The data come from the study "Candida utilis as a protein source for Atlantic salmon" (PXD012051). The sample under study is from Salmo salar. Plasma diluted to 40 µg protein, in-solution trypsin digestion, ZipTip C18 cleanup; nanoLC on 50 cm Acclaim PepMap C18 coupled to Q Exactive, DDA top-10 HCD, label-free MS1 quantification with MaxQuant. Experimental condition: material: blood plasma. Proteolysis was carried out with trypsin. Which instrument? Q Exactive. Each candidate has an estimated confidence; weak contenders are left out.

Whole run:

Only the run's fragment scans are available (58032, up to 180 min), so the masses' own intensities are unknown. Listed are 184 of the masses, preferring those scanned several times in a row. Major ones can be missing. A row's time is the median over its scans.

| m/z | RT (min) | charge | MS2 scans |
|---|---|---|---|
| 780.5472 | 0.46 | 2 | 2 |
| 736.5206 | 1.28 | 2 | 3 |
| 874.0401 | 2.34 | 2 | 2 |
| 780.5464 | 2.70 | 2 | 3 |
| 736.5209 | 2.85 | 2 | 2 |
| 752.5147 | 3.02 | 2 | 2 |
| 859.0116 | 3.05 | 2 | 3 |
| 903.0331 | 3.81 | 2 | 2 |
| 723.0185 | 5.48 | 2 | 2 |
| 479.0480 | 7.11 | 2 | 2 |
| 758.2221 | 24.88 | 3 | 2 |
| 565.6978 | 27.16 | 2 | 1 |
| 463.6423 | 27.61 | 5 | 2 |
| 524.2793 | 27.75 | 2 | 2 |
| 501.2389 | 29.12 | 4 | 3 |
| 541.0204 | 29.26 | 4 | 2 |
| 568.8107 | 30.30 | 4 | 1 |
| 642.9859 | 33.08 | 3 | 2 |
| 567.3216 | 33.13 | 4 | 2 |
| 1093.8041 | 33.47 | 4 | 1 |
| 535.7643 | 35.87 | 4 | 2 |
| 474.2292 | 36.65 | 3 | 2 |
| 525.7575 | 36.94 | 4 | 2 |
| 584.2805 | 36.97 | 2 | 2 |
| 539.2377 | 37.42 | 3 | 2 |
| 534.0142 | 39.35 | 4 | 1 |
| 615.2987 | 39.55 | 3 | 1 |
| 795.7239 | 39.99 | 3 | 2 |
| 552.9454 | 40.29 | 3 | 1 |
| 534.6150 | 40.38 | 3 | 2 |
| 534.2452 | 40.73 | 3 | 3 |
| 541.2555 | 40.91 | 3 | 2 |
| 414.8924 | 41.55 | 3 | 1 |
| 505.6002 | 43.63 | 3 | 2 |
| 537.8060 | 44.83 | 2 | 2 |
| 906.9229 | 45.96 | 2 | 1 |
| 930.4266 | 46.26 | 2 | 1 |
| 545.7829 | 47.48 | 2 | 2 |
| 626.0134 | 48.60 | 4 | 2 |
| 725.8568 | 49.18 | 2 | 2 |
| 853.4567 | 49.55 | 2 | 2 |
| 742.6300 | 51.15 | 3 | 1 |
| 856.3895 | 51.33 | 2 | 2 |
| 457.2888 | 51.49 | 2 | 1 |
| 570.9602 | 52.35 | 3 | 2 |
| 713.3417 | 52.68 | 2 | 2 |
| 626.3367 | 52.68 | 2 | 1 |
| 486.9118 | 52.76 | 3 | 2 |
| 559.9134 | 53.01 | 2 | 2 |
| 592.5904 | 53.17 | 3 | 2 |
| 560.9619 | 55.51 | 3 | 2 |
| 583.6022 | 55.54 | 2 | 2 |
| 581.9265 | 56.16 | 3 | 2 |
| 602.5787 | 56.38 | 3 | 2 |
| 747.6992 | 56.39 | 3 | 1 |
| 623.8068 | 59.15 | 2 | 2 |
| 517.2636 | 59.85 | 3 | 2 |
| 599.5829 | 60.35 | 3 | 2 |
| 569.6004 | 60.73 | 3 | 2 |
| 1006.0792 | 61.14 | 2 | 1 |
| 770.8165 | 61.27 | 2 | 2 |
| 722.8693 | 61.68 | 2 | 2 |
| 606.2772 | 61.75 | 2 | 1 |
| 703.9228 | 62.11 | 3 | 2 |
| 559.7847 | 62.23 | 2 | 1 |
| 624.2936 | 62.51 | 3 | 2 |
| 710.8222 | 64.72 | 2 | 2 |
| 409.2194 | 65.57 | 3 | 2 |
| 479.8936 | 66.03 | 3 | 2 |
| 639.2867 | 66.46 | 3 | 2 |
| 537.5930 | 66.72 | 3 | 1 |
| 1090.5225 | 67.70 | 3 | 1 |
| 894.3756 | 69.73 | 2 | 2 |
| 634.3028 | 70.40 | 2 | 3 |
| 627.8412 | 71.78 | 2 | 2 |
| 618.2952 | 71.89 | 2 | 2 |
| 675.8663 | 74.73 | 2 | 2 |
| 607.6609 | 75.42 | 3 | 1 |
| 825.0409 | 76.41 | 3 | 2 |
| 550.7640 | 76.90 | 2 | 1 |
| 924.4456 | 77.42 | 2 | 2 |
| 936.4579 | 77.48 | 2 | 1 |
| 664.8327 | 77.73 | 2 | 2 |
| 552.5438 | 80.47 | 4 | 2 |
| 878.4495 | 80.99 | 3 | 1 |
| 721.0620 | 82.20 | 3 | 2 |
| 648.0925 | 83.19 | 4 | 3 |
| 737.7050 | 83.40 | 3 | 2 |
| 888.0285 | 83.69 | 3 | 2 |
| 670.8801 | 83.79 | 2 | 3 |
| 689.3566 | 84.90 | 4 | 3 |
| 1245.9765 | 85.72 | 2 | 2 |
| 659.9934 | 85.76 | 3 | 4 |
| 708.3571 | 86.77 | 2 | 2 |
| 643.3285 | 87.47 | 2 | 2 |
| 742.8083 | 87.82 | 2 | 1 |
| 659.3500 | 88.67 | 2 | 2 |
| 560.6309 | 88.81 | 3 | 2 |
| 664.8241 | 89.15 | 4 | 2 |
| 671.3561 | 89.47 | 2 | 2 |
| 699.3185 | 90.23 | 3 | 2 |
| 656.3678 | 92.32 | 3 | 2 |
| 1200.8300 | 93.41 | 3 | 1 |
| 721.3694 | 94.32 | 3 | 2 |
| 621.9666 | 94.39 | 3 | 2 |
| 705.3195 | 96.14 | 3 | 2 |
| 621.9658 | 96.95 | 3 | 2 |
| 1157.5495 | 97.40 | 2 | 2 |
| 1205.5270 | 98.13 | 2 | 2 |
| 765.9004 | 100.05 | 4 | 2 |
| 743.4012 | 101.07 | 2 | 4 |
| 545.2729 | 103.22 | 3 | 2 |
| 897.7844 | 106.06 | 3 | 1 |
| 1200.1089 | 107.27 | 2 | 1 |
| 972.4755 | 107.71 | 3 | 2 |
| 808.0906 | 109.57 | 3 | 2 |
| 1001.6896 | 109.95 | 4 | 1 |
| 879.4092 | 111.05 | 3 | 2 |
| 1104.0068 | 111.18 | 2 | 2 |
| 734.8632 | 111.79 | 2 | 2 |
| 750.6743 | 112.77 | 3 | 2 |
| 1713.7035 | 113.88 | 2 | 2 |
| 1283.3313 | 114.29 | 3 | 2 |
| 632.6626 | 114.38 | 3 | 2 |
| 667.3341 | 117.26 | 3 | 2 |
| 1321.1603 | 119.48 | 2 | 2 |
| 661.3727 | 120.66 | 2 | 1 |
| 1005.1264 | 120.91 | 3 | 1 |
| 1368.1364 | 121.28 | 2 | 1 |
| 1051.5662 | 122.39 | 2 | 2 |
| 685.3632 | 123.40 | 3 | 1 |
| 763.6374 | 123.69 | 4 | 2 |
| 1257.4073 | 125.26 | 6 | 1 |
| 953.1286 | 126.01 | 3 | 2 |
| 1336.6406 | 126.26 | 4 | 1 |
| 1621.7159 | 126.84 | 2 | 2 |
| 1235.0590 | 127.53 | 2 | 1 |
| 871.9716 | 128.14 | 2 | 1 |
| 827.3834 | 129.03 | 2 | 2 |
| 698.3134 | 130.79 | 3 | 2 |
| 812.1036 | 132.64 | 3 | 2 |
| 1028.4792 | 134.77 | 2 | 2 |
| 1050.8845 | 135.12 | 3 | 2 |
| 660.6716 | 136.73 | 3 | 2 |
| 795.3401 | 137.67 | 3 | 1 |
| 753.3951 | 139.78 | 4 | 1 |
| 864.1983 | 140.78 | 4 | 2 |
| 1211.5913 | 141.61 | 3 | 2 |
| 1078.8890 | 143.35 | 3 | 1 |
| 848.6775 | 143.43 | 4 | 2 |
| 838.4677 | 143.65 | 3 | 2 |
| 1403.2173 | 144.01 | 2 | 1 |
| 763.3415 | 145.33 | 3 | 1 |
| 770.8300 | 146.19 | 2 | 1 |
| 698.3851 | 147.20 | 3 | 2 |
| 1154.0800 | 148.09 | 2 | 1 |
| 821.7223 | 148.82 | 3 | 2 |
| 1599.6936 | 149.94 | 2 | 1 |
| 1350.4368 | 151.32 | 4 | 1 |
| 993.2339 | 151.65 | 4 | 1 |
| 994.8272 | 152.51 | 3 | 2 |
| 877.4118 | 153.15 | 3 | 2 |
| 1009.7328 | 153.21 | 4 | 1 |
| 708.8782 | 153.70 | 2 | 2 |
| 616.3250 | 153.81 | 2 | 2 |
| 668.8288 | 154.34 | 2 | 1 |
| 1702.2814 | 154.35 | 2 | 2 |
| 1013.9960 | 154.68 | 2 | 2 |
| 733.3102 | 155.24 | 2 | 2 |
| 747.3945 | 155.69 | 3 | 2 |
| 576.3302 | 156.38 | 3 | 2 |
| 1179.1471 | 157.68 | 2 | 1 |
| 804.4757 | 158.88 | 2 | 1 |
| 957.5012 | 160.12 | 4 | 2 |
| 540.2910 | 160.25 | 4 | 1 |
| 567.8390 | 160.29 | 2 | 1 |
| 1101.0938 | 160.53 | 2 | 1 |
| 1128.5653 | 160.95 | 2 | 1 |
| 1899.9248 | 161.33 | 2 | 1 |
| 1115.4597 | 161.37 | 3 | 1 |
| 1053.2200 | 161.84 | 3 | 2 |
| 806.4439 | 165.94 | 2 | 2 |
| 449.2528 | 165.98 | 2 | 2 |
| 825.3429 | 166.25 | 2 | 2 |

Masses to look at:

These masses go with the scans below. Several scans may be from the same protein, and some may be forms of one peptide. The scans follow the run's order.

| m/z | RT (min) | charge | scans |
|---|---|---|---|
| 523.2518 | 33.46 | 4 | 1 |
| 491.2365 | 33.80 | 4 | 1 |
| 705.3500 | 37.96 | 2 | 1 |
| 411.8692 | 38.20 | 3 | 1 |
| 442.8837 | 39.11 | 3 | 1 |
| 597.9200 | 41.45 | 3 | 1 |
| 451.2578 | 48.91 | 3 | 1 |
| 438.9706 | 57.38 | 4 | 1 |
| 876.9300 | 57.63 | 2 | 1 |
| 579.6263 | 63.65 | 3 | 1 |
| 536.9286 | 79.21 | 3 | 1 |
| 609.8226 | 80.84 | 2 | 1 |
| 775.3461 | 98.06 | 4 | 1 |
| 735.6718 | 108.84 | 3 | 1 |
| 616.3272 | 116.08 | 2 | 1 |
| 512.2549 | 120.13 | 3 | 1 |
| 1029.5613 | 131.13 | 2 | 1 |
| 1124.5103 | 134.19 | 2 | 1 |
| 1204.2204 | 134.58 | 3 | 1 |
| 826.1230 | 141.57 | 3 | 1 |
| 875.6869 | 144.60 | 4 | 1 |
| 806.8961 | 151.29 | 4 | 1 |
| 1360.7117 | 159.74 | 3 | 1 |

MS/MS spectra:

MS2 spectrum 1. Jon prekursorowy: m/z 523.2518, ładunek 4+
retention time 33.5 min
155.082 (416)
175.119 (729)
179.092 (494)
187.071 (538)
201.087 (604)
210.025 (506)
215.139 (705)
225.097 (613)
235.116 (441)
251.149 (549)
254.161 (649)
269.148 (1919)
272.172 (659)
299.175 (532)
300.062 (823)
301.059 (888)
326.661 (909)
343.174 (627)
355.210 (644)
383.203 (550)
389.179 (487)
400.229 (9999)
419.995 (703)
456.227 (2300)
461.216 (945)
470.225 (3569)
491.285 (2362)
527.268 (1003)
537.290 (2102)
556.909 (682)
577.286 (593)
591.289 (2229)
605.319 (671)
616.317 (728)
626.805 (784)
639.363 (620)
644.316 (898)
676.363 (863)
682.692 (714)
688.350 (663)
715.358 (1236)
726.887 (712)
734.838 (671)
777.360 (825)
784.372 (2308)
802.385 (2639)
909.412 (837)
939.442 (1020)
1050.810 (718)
Labelled peaks: 155.082 -> int. PG, 187.071 -> b2, 201.087 -> int. EA, 225.097 -> int. SH, 251.149 -> int. HL, 254.161 -> int. RP, 269.148 -> y4++, 326.661 -> y5++, 343.174 -> b3, 383.203 -> y3-NH3, 400.229 -> y3, 461.216 -> b9-H2O++, 470.225 -> b9++, 537.290 -> y4, 591.289 -> b11++, 616.317 -> a6, 626.805 -> b12++, 644.316 -> b6, 715.358 -> b7, 777.360 -> b15++, 784.372 -> b8-H2O, 802.385 -> b8, 909.412 -> y8, 939.442 -> b9
First choice: ADRPGFASHLEAADDHPRQ
Reliability: confident
Runners-up: none
Protein: Integrin beta (ITB1, C0HBK5)

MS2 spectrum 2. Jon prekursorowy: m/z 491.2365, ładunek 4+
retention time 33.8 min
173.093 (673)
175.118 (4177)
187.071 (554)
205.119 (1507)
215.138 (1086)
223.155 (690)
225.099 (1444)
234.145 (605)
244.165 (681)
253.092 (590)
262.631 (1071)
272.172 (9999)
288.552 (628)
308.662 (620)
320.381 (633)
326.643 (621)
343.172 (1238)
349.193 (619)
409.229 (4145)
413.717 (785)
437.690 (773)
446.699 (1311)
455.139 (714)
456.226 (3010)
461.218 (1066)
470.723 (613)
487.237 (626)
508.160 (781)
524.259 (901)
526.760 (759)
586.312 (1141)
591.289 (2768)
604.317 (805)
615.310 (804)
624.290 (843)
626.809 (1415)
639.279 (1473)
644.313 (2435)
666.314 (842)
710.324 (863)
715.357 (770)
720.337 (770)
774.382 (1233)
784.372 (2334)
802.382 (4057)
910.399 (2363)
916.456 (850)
Compared with scan 1, this peptide measures about 128.06 Da lighter. Shared peaks include that scan's b2, b3, b6, b7, b8, b11++ and b12++. Moved by the same mass, divided by the ion's charge: scan 1's y3 to 272.172 (y2 here), y4 to 409.229 (y3 here), y4++ to 205.119 (y3++ here), y5++ to 262.631 (y4++ here).
Labelled peaks: 175.118 -> y1, 187.071 -> b2, 205.119 -> y3++, 225.099 -> int. SH, 253.092 -> int. DH, 262.631 -> y4++, 272.172 -> y2, 343.172 -> b3, 409.229 -> y3, 446.699 -> y8-H2O++, 461.218 -> b9-H2O++, 524.259 -> y4, 526.760 -> b10++, 591.289 -> b11++, 624.290 -> y11++, 626.809 -> b12++, 639.279 -> y5, 644.313 -> b6, 710.324 -> y6, 715.357 -> b7, 784.372 -> b8-H2O, 802.382 -> b8, 910.399 -> y8
First choice: ADRPGFASHLEAADDHPR
Reliability: confident
Runners-up: none
Protein: Integrin beta (ITB1, C0HBK5)

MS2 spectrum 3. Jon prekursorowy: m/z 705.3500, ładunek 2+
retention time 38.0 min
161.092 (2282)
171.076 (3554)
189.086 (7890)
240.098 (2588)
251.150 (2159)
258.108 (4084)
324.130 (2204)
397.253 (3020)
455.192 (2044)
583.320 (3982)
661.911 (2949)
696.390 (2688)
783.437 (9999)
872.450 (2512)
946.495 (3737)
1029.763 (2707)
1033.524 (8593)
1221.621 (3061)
Labelled peaks: 161.092 -> a2, 171.076 -> b2-H2O, 189.086 -> b2, 251.150 -> int. HL, 258.108 -> b3-H2O, 324.130 -> int. GEH, 397.253 -> y3, 583.320 -> y5, 783.437 -> y7, 946.495 -> y8, 1033.524 -> y9, 1221.621 -> y11
First choice: STSTSYSLGEHLK
Reliability: confident
Runners-up: none
Protein: Alpha-1-antitrypsin homolog (LOC106608112, A0A1S3SAE4)

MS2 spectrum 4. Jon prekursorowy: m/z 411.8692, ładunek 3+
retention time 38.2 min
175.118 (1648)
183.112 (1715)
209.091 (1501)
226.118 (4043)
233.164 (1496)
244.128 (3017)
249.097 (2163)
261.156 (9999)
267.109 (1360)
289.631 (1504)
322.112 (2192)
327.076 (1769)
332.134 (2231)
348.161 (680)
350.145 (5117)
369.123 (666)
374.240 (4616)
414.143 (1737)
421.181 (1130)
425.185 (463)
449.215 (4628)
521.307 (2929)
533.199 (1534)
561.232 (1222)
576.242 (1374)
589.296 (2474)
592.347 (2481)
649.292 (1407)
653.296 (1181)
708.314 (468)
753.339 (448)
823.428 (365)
Labelled peaks: 244.128 -> y2-NH3, 261.156 -> y2, 350.145 -> b3-CH4SO, 374.240 -> y3, 414.143 -> b3, 449.215 -> b4-CH4SO, 521.307 -> y4, 592.347 -> y5, 649.292 -> b6-CH4SO
First choice: M[+15.9949]EHVEAFINK
Reliability: confident
Runners-up: none
Protein: Alpha-1-antitrypsin homolog (LOC106608112, A0A1S3SAE4)

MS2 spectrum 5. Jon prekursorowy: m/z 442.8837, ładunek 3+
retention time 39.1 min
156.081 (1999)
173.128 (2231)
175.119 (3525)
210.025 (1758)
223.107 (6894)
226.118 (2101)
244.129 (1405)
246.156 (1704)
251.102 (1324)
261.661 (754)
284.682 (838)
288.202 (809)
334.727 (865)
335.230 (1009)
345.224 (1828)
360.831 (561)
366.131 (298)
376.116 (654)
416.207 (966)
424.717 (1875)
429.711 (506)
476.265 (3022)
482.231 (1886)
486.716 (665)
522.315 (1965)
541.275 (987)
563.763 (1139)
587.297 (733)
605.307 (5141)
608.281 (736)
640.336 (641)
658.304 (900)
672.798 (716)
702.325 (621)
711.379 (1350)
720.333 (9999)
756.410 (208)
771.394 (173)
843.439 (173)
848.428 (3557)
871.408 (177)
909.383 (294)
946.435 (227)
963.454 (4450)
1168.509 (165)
Labelled peaks: 173.128 -> a2, 175.119 -> y1, 223.107 -> int. SY-CO, 244.129 -> int. DK, 246.156 -> y2, 251.102 -> int. SY, 345.224 -> y3, 366.131 -> int. SYD, 376.116 -> int. DEM, 416.207 -> y7-NH3++, 424.717 -> y7++, 476.265 -> y4, 482.231 -> y8++, 563.763 -> y9++, 587.297 -> y5-H2O, 605.307 -> y5, 702.325 -> y6-H2O, 720.333 -> y6, 848.428 -> y7, 946.435 -> y8-NH3, 963.454 -> y8
First choice: LSYDKDEMVAR
Reliability: confident
Runners-up: none
Protein: Transaldolase (LOC106587773, A0ABM3E089)

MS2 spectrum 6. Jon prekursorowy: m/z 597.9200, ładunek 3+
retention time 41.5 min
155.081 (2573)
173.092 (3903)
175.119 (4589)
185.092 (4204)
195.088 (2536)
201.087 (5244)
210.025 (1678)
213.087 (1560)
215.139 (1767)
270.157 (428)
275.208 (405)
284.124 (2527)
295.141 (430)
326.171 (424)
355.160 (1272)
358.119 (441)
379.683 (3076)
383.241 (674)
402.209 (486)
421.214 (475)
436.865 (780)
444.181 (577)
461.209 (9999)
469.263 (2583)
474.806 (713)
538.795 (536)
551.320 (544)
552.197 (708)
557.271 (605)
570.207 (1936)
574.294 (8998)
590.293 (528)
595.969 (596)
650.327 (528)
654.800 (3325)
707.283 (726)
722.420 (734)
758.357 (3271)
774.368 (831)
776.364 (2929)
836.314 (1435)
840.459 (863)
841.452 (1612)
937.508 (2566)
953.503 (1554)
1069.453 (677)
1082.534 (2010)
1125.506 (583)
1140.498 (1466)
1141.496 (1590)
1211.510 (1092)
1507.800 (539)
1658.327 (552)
Labelled peaks: none made
First choice: no confident match

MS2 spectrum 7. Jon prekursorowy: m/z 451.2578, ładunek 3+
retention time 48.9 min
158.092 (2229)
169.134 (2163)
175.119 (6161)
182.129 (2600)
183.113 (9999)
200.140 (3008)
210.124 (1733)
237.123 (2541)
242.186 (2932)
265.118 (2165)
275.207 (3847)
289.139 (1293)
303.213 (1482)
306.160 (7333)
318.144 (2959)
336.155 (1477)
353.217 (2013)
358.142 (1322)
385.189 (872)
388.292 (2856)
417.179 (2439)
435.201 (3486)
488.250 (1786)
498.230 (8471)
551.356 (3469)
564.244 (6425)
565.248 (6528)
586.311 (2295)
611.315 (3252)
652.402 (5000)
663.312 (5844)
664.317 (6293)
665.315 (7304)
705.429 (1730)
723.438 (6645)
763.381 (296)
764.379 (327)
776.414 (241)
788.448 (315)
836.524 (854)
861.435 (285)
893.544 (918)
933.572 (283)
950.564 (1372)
Labelled peaks: 200.140 -> a2, 210.124 -> b2-H2O, 275.207 -> y2, 318.144 -> int. ATY-H2O, 336.155 -> int. ATY, 353.217 -> y6-H2O++, 388.292 -> y3, 498.230 -> b6-H2O, 551.356 -> y4, 611.315 -> b7-H2O, 652.402 -> y5, 705.429 -> y6-H2O, 723.438 -> y6, 836.524 -> y7, 893.544 -> y8, 950.564 -> y9
First choice: QVSSGGLATYLKK
Reliability: confident
Runners-up: none
Protein: Complement C1q subcomponent subunit C (c1qc, A0ABM3CI90)

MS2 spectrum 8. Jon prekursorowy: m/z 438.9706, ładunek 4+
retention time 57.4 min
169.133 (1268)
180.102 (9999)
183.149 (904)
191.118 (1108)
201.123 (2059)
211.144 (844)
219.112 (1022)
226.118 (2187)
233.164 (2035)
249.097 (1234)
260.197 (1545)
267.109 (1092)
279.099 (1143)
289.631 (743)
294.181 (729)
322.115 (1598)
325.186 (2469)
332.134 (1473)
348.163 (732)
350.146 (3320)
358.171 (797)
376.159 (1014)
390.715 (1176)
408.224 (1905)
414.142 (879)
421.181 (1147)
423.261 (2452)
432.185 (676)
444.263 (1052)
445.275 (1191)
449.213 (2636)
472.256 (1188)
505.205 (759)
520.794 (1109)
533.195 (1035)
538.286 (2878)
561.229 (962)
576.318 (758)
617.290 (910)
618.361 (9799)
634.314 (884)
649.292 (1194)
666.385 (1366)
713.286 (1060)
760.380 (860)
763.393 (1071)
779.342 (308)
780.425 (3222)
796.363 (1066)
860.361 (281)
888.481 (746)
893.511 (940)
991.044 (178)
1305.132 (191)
Relative to scan 4, the neutral mass is about 519.27 Da heavier. Recurring here: scan 4's b3. Shifted by that mass: that scan's y2 to 780.425 (y6 here), y3 to 893.511 (y7 here).
Labelled peaks: 260.197 -> y2, 325.186 -> y5-NH3++, 350.146 -> b3-CH4SO, 358.171 -> int. NKD, 390.715 -> y6++, 414.142 -> b3, 423.261 -> y3, 449.213 -> b4-CH4SO, 520.794 -> y8++, 538.286 -> y4, 649.292 -> b6-CH4SO, 666.385 -> y5, 713.286 -> b6, 763.393 -> y6-NH3, 780.425 -> y6, 796.363 -> b7-CH4SO, 860.361 -> b7, 893.511 -> y7
First choice: M[+15.9949]EHVEAFINKDYLK
Reliability: confident
Runners-up: none
Protein: Alpha-1-antitrypsin homolog (LOC106608112, A0A1S3SAE4)

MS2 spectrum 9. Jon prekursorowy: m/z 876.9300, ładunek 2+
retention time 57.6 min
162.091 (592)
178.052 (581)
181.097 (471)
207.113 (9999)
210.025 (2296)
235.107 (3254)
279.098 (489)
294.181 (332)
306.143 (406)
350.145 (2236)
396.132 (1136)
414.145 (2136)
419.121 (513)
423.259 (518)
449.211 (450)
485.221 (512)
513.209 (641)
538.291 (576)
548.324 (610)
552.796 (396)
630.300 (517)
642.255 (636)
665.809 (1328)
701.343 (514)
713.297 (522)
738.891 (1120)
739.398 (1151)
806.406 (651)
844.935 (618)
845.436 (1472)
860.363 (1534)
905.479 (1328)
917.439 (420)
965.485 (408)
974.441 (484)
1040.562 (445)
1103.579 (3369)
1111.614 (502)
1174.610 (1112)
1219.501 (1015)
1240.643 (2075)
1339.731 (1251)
The same neutral mass as scan 8, in a different charge state and at about the same time. Shared peaks include scan 8's b3, b6, b7, y3 and y4.
Labelled peaks: 350.145 -> b3-CH4SO, 396.132 -> b3-H2O, 414.145 -> b3, 423.259 -> y3, 449.211 -> b4-CH4SO, 485.221 -> a4, 513.209 -> b4, 538.291 -> y4, 642.255 -> b5, 665.809 -> b11++, 713.297 -> b6, 738.891 -> y12++, 739.398 -> y12++ isotope, 844.935 -> precursor-CH4SO++, 860.363 -> b7, 1040.562 -> y8, 1111.614 -> y9, 1240.643 -> y10, 1339.731 -> y11
First choice: M[+15.9949]EHVEAFINKDYLK
Reliability: probable
Runners-up: none
Protein: Alpha-1-antitrypsin homolog (LOC106608112, A0A1S3SAE4)

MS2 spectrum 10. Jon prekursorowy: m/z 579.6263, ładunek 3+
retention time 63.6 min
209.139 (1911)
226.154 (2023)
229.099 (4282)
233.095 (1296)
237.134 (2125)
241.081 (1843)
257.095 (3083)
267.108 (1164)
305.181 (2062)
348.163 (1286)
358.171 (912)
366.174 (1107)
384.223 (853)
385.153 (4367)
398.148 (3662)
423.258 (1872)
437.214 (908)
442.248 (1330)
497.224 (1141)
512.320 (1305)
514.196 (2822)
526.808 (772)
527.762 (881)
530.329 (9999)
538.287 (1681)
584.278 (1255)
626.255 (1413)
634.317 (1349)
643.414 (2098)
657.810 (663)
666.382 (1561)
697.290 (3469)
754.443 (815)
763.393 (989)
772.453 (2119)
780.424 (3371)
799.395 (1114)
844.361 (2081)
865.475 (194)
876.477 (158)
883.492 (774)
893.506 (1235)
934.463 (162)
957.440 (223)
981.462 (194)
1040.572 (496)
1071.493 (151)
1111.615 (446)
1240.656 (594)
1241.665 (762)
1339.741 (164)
Compared with scan 9, the neutral mass is about 15.99 Da lighter. The peaks in common include that scan's y3, y4, y8, y9, y10 and y11. Moved by the same mass, divided by the ion's charge: scan 9's b3 to 398.148, b4 to 497.224, b5 to 626.255, b7 to 844.361, b11++ to 657.810.
Labelled peaks: 233.095 -> a2, 348.163 -> int. EHV-H2O, 358.171 -> int. NKD, 366.174 -> int. EHV, 398.148 -> b3, 423.258 -> y3, 437.214 -> int. HVEA, 497.224 -> b4, 538.287 -> y4, 626.255 -> b5, 657.810 -> b11++, 666.382 -> y5, 697.290 -> b6, 763.393 -> y6-NH3, 780.424 -> y6, 844.361 -> b7, 876.477 -> y7-NH3, 893.506 -> y7, 957.440 -> b8, 1040.572 -> y8, 1071.493 -> b9, 1111.615 -> y9, 1240.656 -> y10, 1241.665 -> y10 isotope, 1339.741 -> y11
First choice: MEHVEAFINKDYLK
Reliability: confident
Runners-up: none
Protein: Alpha-1-antitrypsin homolog (LOC106608112, A0A1S3SAE4)

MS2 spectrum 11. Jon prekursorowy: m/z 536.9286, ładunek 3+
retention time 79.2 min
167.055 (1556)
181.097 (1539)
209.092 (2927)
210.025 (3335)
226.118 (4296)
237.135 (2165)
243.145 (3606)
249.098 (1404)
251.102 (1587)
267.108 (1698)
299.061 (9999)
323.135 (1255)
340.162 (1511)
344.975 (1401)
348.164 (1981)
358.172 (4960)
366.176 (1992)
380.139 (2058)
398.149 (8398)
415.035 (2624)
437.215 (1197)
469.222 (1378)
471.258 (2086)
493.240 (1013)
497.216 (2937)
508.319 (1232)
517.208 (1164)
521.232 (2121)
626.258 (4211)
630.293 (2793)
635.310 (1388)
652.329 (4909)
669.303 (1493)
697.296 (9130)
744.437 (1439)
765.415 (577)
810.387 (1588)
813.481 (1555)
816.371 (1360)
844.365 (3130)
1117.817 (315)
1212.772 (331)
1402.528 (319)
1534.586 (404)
Relative to scan 10, the neutral mass is about 128.09 Da lighter. Recurring here: scan 10's b3, b4, b5, b6 and b7. Moved by the same mass: that scan's y6 to 652.329 (y5 here), y7 to 765.415 (y6 here).
Labelled peaks: 348.164 -> int. EHV-H2O, 358.172 -> int. NKD, 366.176 -> int. EHV, 380.139 -> b3-H2O, 398.149 -> b3, 437.215 -> int. HVEA, 469.222 -> a4, 471.258 -> int. INKD, 497.216 -> b4, 521.232 -> int. NKDY, 626.258 -> b5, 652.329 -> y5, 669.303 -> a6, 697.296 -> b6, 765.415 -> y6, 816.371 -> a7, 844.365 -> b7
First choice: MEHVEAFINKDYL
Reliability: confident
Runners-up: none
Protein: Alpha-1-antitrypsin homolog (LOC106608112, A0A1S3SAE4)

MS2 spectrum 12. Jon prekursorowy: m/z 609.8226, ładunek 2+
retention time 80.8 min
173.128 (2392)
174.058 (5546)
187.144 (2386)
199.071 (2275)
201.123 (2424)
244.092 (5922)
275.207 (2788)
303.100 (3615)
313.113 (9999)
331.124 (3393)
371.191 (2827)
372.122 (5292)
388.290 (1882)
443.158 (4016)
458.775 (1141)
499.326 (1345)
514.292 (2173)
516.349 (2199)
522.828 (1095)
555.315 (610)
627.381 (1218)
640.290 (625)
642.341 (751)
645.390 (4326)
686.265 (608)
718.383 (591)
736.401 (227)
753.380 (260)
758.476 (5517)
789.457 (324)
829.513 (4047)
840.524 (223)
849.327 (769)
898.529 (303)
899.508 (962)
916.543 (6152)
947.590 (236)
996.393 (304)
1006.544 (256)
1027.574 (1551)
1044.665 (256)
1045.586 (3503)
Labelled peaks: 174.058 -> b1, 275.207 -> y2, 303.100 -> b2, 371.191 -> int. LEQ, 372.122 -> b3-H2O, 388.290 -> y3, 443.158 -> b4-H2O, 458.775 -> y8++, 499.326 -> y4-NH3, 514.292 -> y9-H2O++, 516.349 -> y4, 627.381 -> y5-H2O, 645.390 -> y5, 758.476 -> y6, 829.513 -> y7, 898.529 -> y8-H2O, 916.543 -> y8, 1027.574 -> y9-H2O, 1045.586 -> y9
First choice: [+42.0106]-MESALEQLKK
Reliability: confident
Runners-up: none
Protein: Transaldolase (LOC106587773, A0ABM3E089)

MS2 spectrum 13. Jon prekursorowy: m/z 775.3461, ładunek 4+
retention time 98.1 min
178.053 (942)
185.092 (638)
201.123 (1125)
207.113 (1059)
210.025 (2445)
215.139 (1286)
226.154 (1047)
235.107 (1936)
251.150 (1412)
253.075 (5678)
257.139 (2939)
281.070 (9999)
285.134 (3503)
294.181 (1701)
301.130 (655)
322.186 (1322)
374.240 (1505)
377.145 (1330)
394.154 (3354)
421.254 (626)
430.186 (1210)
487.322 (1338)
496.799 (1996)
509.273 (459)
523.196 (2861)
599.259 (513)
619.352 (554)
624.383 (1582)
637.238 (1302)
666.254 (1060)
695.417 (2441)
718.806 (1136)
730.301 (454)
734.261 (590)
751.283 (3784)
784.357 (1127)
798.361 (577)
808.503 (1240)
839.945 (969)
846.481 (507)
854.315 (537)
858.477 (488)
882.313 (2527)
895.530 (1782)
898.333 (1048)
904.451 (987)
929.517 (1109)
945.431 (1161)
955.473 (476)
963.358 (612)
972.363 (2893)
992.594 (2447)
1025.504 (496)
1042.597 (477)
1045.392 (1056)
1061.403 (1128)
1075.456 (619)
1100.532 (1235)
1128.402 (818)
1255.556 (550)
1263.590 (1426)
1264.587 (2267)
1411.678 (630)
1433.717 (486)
Labelled peaks: 185.092 -> int. PS, 201.123 -> int. SI, 251.150 -> int. HL, 253.075 -> a2, 281.070 -> b2, 301.130 -> int. HY, 322.186 -> int. IAH, 374.240 -> y3, 394.154 -> b3, 421.254 -> int. AHLV, 487.322 -> y4, 496.799 -> y9++, 523.196 -> b4, 619.352 -> int. PSIAHL, 624.383 -> y5, 637.238 -> b5, 695.417 -> y6, 734.261 -> b6-H2O, 808.503 -> y7, 895.530 -> y8, 963.358 -> b15-H2O++, 972.363 -> b15++, 992.594 -> y9
First choice: C[+39.9949]HLENDMYTMSHYYDYPSIAHLVQK
Reliability: likely
Runners-up: none
Protein: Integrin beta (ITB1, C0HBK5) (or a close relative), if the peptide is right

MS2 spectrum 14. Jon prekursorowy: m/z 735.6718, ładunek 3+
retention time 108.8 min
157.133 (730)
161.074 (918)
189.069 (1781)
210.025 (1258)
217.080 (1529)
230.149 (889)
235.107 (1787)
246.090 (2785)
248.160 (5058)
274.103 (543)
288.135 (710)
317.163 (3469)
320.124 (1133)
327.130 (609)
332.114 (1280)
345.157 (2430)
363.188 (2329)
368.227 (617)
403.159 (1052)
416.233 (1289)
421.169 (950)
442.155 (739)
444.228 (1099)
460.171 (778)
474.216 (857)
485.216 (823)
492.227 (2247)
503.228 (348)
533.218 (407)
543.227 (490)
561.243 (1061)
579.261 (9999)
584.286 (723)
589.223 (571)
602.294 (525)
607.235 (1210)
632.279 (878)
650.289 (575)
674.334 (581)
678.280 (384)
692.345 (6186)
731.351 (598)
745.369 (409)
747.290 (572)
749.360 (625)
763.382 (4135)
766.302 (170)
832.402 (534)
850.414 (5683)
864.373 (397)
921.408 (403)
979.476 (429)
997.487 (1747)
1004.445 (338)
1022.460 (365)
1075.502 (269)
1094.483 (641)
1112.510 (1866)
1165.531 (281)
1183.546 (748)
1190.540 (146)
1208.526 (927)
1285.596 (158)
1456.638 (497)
Labelled peaks: 161.074 -> a2, 189.069 -> b2, 217.080 -> int. DT, 230.149 -> y2-H2O, 235.107 -> int. FS, 246.090 -> b3, 248.160 -> y2, 274.103 -> int. GDT, 288.135 -> int. MGV, 317.163 -> a4, 320.124 -> int. FGD, 345.157 -> b4, 363.188 -> y3, 416.233 -> a5, 421.169 -> int. FGDT, 444.228 -> b5, 474.216 -> y4-H2O, 492.227 -> y4, 579.261 -> y5, 584.286 -> b7-H2O, 602.294 -> b7, 674.334 -> y6-H2O, 692.345 -> y6, 731.351 -> b8-H2O, 745.369 -> y7-H2O, 749.360 -> b8, 763.382 -> y7, 832.402 -> y8-H2O, 850.414 -> y8, 921.408 -> b10, 979.476 -> y9-H2O, 997.487 -> y9, 1004.445 -> b11-H2O, 1022.460 -> b11, 1112.510 -> y10, 1165.531 -> y11-H2O, 1183.546 -> y11, 1208.526 -> b13, 1456.638 -> y14
First choice: GMGVVSAFGDTADFSAISEDTK
Reliability: confident
Runners-up: none
Protein: Alpha-1-antitrypsin homolog (LOC106608112, A0A1S3SAE4)

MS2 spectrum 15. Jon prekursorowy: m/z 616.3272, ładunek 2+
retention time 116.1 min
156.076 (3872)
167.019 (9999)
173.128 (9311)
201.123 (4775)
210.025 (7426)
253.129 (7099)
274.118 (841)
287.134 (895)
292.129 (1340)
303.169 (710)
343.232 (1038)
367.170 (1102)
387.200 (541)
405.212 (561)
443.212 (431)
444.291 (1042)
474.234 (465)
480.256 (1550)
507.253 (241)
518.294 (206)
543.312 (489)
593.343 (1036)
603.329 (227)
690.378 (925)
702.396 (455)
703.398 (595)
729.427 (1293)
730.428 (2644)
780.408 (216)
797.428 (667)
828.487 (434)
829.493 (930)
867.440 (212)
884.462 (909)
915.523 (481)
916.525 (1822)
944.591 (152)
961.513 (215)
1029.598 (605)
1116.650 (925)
Labelled peaks: 156.076 -> y1, 173.128 -> a2, 201.123 -> b2, 253.129 -> y2, 274.118 -> int. FSG-H2O, 292.129 -> int. FSG, 367.170 -> y3, 405.212 -> int. LFSG, 474.234 -> b5-H2O, 480.256 -> y4, 593.343 -> y5, 780.408 -> y7-NH3, 797.428 -> y7, 867.440 -> y8-NH3, 884.462 -> y8, 961.513 -> b9-H2O
First choice: SLFSGFLLNPH
Reliability: confident
Runners-up: none
Protein: Complement C1q subcomponent subunit C (c1qc, A0ABM3CI90)

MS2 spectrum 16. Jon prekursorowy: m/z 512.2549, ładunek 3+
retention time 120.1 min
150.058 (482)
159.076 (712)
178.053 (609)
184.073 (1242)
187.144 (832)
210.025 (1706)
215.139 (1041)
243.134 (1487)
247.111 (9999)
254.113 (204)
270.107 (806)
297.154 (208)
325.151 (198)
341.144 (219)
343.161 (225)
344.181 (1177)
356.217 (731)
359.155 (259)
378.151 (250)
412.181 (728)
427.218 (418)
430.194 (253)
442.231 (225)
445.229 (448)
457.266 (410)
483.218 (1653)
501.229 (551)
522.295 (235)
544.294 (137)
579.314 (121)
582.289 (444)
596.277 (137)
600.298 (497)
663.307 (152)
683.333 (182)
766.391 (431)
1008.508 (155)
Labelled peaks: 150.058 -> y1, 159.076 -> b2, 187.144 -> int. TI-CO, 215.139 -> int. TI, 243.134 -> int. IE, 247.111 -> y2, 270.107 -> b3-H2O, 341.144 -> b4-H2O, 343.161 -> int. EAAA, 344.181 -> int. TIE, 356.217 -> int. IEI, 359.155 -> b4, 378.151 -> y3, 412.181 -> b5-H2O, 430.194 -> b5, 445.229 -> int. TTIE, 457.266 -> int. TIEI, 483.218 -> b6-H2O, 501.229 -> b6, 582.289 -> b7-H2O, 600.298 -> b7, 683.333 -> b8-H2O
First choice: GTEAAAVTTIEIMPM
Reliability: confident
Runners-up: none
Protein: Alpha-1-antitrypsin homolog (LOC106608112, A0A1S3SAE4)

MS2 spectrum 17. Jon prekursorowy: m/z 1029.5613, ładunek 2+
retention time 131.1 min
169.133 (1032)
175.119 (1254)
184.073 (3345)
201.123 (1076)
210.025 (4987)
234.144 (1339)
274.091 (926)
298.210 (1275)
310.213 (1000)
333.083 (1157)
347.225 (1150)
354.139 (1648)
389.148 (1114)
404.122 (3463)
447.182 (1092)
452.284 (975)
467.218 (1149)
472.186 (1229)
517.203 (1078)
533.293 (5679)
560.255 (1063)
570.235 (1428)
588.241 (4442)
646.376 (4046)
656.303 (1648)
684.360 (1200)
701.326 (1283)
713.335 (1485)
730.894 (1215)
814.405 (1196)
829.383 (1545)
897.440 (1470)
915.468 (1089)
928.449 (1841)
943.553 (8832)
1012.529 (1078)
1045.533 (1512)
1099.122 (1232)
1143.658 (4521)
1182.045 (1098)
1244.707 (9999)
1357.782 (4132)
Labelled peaks: 201.123 -> int. IS, 234.144 -> y2, 333.083 -> int. GC[+57.0215]D, 347.225 -> y3, 389.148 -> int. C[+57.0215]DL, 404.122 -> int. AGC[+57.0215]D, 533.293 -> y5, 570.235 -> b6-H2O, 588.241 -> b6, 646.376 -> y6, 701.326 -> b7, 814.405 -> b8, 897.440 -> b9-H2O, 915.468 -> b9, 943.553 -> y9, 1143.658 -> y11, 1244.707 -> y12, 1357.782 -> y13
First choice: ALAGC[+57.0215]DLLTISPSLLGELSK
Reliability: probable
Runners-up: none
Protein: Transaldolase (LOC106587773, A0ABM3E089)

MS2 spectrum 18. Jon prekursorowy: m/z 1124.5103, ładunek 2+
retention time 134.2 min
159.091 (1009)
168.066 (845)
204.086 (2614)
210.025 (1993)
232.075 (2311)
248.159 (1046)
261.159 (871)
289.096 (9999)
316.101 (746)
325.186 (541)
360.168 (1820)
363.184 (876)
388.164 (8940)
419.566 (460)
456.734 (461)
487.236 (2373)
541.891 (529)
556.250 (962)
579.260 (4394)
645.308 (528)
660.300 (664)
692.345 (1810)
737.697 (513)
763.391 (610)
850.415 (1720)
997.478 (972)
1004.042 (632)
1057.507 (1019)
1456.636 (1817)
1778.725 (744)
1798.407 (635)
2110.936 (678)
Relative to scan 14, the neutral mass is about 43.01 Da heavier. The peaks in common include that scan's y2, y3, y5, y6, y7, y8, y9 and y14. Shifted by that mass: scan 14's b2 to 232.075, b3 to 289.096, b4 to 388.164, b5 to 487.236, b7 to 645.308.
Labelled peaks: 232.075 -> b2, 248.159 -> y2, 289.096 -> b3, 360.168 -> a4, 363.184 -> y3, 388.164 -> b4, 487.236 -> b5, 556.250 -> b6-H2O, 579.260 -> y5, 645.308 -> b7, 692.345 -> y6, 763.391 -> y7, 850.415 -> y8, 997.478 -> y9, 1456.636 -> y14
First choice: [+43.0058]-GMGVVSAFGDTADFSAISEDTK
Reliability: probable
Runners-up: none
Protein: Alpha-1-antitrypsin homolog (LOC106608112, A0A1S3SAE4)

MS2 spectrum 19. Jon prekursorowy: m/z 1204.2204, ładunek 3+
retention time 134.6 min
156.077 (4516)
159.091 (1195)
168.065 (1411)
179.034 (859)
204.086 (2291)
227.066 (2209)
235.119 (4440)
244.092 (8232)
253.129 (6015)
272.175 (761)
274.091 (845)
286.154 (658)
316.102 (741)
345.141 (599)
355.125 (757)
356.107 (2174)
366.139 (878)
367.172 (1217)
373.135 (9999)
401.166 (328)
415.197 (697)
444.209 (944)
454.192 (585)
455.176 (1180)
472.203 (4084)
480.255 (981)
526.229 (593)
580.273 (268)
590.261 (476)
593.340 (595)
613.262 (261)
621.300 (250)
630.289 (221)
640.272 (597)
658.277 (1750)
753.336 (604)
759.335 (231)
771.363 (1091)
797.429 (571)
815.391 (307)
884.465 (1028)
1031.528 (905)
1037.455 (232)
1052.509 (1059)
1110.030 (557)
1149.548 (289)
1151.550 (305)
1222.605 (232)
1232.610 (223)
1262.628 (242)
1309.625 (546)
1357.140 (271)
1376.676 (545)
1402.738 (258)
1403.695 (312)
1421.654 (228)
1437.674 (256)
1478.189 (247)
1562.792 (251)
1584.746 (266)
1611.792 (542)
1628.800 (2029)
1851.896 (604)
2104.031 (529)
Against scan 15, the neutral mass is about 2379.00 Da heavier. Shared peaks include scan 15's y1, y2, y3, y4, y5, y7 and y8.
Labelled peaks: 156.077 -> y1, 159.091 -> imm(W), 227.066 -> b2-NH3, 235.119 -> y2-H2O, 244.092 -> b2, 253.129 -> y2, 286.154 -> int. VW, 345.141 -> a3, 355.125 -> b3-H2O, 356.107 -> b3-NH3, 367.172 -> y3, 373.135 -> b3, 415.197 -> int. EVW, 444.209 -> a4, 454.192 -> b4-H2O, 455.176 -> b4-NH3, 472.203 -> b4, 480.255 -> y4, 593.340 -> y5, 630.289 -> a5, 640.272 -> b5-H2O, 658.277 -> b5, 771.363 -> b6, 797.429 -> y7, 815.391 -> y15++, 884.465 -> y8, 1031.528 -> y9, 1052.509 -> y20++, 1403.695 -> y13, 1611.792 -> y15-H2O, 2104.031 -> y20
First choice: DQEVWLETNDYNGMTGKPEGN[+0.9840]SLFSGFLLNPH
Reliability: likely
Runners-up: none
Protein: Complement C1q subcomponent subunit C (c1qc, A0ABM3CI90), if the peptide is right

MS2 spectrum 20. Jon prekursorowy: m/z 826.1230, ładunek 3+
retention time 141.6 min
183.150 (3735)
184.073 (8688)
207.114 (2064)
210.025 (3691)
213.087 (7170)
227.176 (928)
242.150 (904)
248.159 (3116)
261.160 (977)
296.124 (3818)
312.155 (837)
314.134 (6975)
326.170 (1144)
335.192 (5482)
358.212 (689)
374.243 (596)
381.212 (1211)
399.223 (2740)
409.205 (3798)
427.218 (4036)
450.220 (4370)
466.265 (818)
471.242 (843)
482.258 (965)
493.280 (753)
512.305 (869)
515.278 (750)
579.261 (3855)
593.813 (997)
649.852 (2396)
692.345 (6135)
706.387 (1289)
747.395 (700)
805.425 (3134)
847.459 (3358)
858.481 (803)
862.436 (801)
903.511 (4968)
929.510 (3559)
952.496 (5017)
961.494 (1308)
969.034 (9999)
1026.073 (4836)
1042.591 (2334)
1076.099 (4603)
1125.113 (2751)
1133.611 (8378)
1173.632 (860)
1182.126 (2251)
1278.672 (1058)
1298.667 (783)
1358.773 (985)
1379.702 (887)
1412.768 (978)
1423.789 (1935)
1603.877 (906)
Labelled peaks: 183.150 -> a2, 213.087 -> int. PD, 227.176 -> int. LL, 248.159 -> y2, 261.160 -> int. FL, 296.124 -> int. PDT-H2O, 314.134 -> int. PDT, 326.170 -> b3, 335.192 -> y3, 358.212 -> int. PFL, 374.243 -> int. FLL, 399.223 -> a4, 409.205 -> b4-H2O, 427.218 -> b4, 450.220 -> y4, 471.242 -> int. ILED, 515.278 -> int. MLNR, 579.261 -> y5, 649.852 -> b11++, 692.345 -> y6, 706.387 -> b12++, 805.425 -> y7, 903.511 -> y15++, 952.496 -> y8, 969.034 -> y16++, 1076.099 -> y18++, 1133.611 -> y19++, 1173.632 -> y20-NH3++, 1182.126 -> y20++
First choice: LPDTIMLNRPFLLFILEDSTK
Reliability: confident
Runners-up: none
Protein: Alpha-1-antitrypsin homolog (LOC106608112, A0A1S3SAE4)

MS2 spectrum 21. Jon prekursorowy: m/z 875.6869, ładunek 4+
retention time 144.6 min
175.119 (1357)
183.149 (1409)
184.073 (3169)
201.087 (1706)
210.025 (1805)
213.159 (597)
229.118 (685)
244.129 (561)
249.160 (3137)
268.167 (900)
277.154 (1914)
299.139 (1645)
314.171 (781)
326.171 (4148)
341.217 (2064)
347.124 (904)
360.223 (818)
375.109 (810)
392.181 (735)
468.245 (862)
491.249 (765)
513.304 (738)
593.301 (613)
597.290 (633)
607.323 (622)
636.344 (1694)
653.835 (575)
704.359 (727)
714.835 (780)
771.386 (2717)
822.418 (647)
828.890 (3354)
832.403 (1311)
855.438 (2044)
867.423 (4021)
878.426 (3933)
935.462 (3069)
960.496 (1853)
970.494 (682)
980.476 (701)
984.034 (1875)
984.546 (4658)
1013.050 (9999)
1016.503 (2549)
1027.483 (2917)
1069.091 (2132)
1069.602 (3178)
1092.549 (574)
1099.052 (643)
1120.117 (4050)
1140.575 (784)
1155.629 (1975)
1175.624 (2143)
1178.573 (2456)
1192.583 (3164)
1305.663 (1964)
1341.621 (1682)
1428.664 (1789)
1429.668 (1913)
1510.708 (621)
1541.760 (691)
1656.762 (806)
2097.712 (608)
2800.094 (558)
Labelled peaks: 314.171 -> int. LAE, 326.171 -> int. PID, 360.223 -> y3, 392.181 -> int. DLY, 491.249 -> int. YLVD, 704.359 -> b6, 714.835 -> y12++, 771.386 -> y13++, 828.890 -> y14++, 832.403 -> y7, 867.423 -> b7, 878.426 -> y15++, 960.496 -> y8, 1016.503 -> y17++, 1178.573 -> y10, 1192.583 -> b10, 1305.663 -> b11, 1341.621 -> y11, 1428.664 -> y12, 1429.668 -> y12 isotope, 1541.760 -> y13, 1656.762 -> y14
First choice: FKLAEDYPIDLYYLVDLSYSMKDDLENVK
Reliability: confident
Runners-up: none
Protein: Integrin beta (ITB1, C0HBK5)

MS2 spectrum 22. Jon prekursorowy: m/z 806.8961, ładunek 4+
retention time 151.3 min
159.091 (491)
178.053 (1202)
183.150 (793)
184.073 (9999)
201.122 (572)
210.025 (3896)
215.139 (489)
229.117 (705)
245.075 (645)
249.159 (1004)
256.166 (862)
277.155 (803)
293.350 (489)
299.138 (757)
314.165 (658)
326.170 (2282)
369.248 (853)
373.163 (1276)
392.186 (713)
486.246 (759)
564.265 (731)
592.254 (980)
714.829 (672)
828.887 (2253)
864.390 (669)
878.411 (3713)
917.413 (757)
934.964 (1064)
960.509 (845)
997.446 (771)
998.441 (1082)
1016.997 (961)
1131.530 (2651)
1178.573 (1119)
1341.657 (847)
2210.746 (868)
Against scan 21, the neutral mass is about 275.16 Da lighter. Shared peaks include scan 21's y8, y10, y12++, y14++ and y15++. Moved by the same mass: that scan's b7 to 592.254 (b5 here), b10 to 917.413 (b8 here).
Labelled peaks: 314.165 -> b3, 326.170 -> int. PID, 564.265 -> a5, 592.254 -> b5, 714.829 -> y12++, 828.887 -> y14++, 878.411 -> y15++, 917.413 -> b8, 934.964 -> y16++, 960.509 -> y8, 1178.573 -> y10, 1341.657 -> y11
First choice: LAEDYPIDLYYLVDLSYSMKDDLENVK
Reliability: probable
Runners-up: none
Protein: Integrin beta (ITB1, C0HBK5)

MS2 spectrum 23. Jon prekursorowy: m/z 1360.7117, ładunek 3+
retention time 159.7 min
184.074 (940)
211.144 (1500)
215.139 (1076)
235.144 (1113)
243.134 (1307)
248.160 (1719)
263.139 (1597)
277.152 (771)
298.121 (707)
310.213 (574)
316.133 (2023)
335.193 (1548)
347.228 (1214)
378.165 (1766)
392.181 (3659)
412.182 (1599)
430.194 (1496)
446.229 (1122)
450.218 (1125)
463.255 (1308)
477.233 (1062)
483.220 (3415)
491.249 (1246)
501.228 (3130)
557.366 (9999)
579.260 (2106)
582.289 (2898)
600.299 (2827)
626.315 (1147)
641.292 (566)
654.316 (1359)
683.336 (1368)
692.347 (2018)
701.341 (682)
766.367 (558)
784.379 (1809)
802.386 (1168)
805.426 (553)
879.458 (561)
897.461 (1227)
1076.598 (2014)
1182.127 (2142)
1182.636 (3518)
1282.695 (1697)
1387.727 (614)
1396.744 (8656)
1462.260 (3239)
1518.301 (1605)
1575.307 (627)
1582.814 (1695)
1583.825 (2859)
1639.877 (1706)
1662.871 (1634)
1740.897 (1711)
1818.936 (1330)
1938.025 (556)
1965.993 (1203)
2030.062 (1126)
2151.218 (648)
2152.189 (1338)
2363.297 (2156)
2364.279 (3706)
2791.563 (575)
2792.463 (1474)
Compared with scan 20, the neutral mass is about 1603.77 Da heavier. The peaks in common include that scan's y2, y3, y4, y5, y6 and y7.
Labelled peaks: 211.144 -> int. LP, 215.139 -> int. TI, 243.134 -> int. IE, 248.160 -> y2, 298.121 -> int. PMS-H2O, 316.133 -> int. PMS, 335.193 -> y3, 412.182 -> b5-H2O, 430.194 -> b5, 450.218 -> y4, 483.220 -> b6-H2O, 501.228 -> b6, 579.260 -> y5, 582.289 -> b7-H2O, 600.299 -> b7, 641.292 -> int. PMSLPD, 683.336 -> b8-H2O, 692.347 -> y6, 701.341 -> b8, 784.379 -> b9-H2O, 802.386 -> b9, 805.426 -> y7, 897.461 -> b10-H2O, 1076.598 -> y18++, 1182.636 -> y20++, 1282.695 -> y22++, 1387.727 -> y24-H2O++, 1396.744 -> y24++, 1462.260 -> y25++, 1639.877 -> y28++, 1740.897 -> y30++, 1938.025 -> y16, 2152.189 -> y18, 2364.279 -> y20, 2792.463 -> y24
First choice: GTEAAAVTTIEIMPMSLPDTIMLN[+0.9840]RPFLLFILEDSTK
Reliability: likely
Runners-up: none
Protein: Alpha-1-antitrypsin homolog (LOC106608112, A0A1S3SAE4), if the peptide is right

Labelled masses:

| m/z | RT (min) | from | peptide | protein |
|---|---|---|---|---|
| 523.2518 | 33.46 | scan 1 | ADRPGFASHLEAADDHPRQ | ITB1 |
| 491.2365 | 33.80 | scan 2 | ADRPGFASHLEAADDHPR | ITB1 |
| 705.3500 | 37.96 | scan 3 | STSTSYSLGEHLK | Alpha-1-antitrypsin homolog (A0A1S3SAE4) |
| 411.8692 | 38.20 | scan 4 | M[+15.9949]EHVEAFINK | Alpha-1-antitrypsin homolog (A0A1S3SAE4) |
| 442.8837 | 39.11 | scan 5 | LSYDKDEMVAR | Transaldolase (A0ABM3E089) |
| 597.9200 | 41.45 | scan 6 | not assigned | - |
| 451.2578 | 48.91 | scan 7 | QVSSGGLATYLKK | c1qc |
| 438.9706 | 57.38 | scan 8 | M[+15.9949]EHVEAFINKDYLK | Alpha-1-antitrypsin homolog (A0A1S3SAE4) |
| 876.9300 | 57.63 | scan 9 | M[+15.9949]EHVEAFINKDYLK | Alpha-1-antitrypsin homolog (A0A1S3SAE4) |
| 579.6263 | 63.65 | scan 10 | MEHVEAFINKDYLK | Alpha-1-antitrypsin homolog (A0A1S3SAE4) |
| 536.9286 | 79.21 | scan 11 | MEHVEAFINKDYL | Alpha-1-antitrypsin homolog (A0A1S3SAE4) |
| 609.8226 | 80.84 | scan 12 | [+42.0106]-MESALEQLKK | Transaldolase (A0ABM3E089) |
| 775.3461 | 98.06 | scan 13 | C[+39.9949]HLENDMYTMSHYYDYPSIAHLVQK (uncertain) | ITB1 (or a close relative), if the peptide is right |
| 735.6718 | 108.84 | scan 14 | GMGVVSAFGDTADFSAISEDTK | Alpha-1-antitrypsin homolog (A0A1S3SAE4) |
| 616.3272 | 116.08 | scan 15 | SLFSGFLLNPH | c1qc |
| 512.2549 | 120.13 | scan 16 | GTEAAAVTTIEIMPM | Alpha-1-antitrypsin homolog (A0A1S3SAE4) |
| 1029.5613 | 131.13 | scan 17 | ALAGC[+57.0215]DLLTISPSLLGELSK | Transaldolase (A0ABM3E089) |
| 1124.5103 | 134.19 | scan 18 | [+43.0058]-GMGVVSAFGDTADFSAISEDTK | Alpha-1-antitrypsin homolog (A0A1S3SAE4) |
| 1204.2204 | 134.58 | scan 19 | DQEVWLETNDYNGMTGKPEGN[+0.9840]SLFSGFLLNPH (uncertain) | c1qc, if the peptide is right |
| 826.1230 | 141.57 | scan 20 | LPDTIMLNRPFLLFILEDSTK | Alpha-1-antitrypsin homolog (A0A1S3SAE4) |
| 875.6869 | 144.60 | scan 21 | FKLAEDYPIDLYYLVDLSYSMKDDLENVK | ITB1 |
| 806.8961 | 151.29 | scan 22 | LAEDYPIDLYYLVDLSYSMKDDLENVK | ITB1 |
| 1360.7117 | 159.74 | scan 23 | GTEAAAVTTIEIMPMSLPDTIMLN[+0.9840]RPFLLFILEDSTK (uncertain) | Alpha-1-antitrypsin homolog (A0A1S3SAE4), if the peptide is right |

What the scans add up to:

- Scans 1, 2, 21 and 22: 4 peptides of Integrin beta (ITB1, C0HBK5). These scans cover residues 146-174 and 743-761 of its 767 residues. Scan 13 may belong here too.
- Scans 3, 4, 8, 9, 10, 11, 14, 16, 18 and 20: 7 peptides of Alpha-1-antitrypsin homolog (LOC106608112, A0A1S3SAE4). These scans cover residues 292-305, 324-358, 376-390 and 392-412 of its 426 residues. Scan 23 may belong here too.
- Scans 5, 12 and 17: 3 peptides of Transaldolase (LOC106587773, A0ABM3E089). These scans cover residues 12-21, 112-122 and 247-266 of its 338 residues.
- Scans 7 and 15: 2 peptides of Complement C1q subcomponent subunit C (c1qc, A0ABM3CI90). These scans cover residues 198-210 and 232-242 of its 242 residues. Scan 19 may belong here too.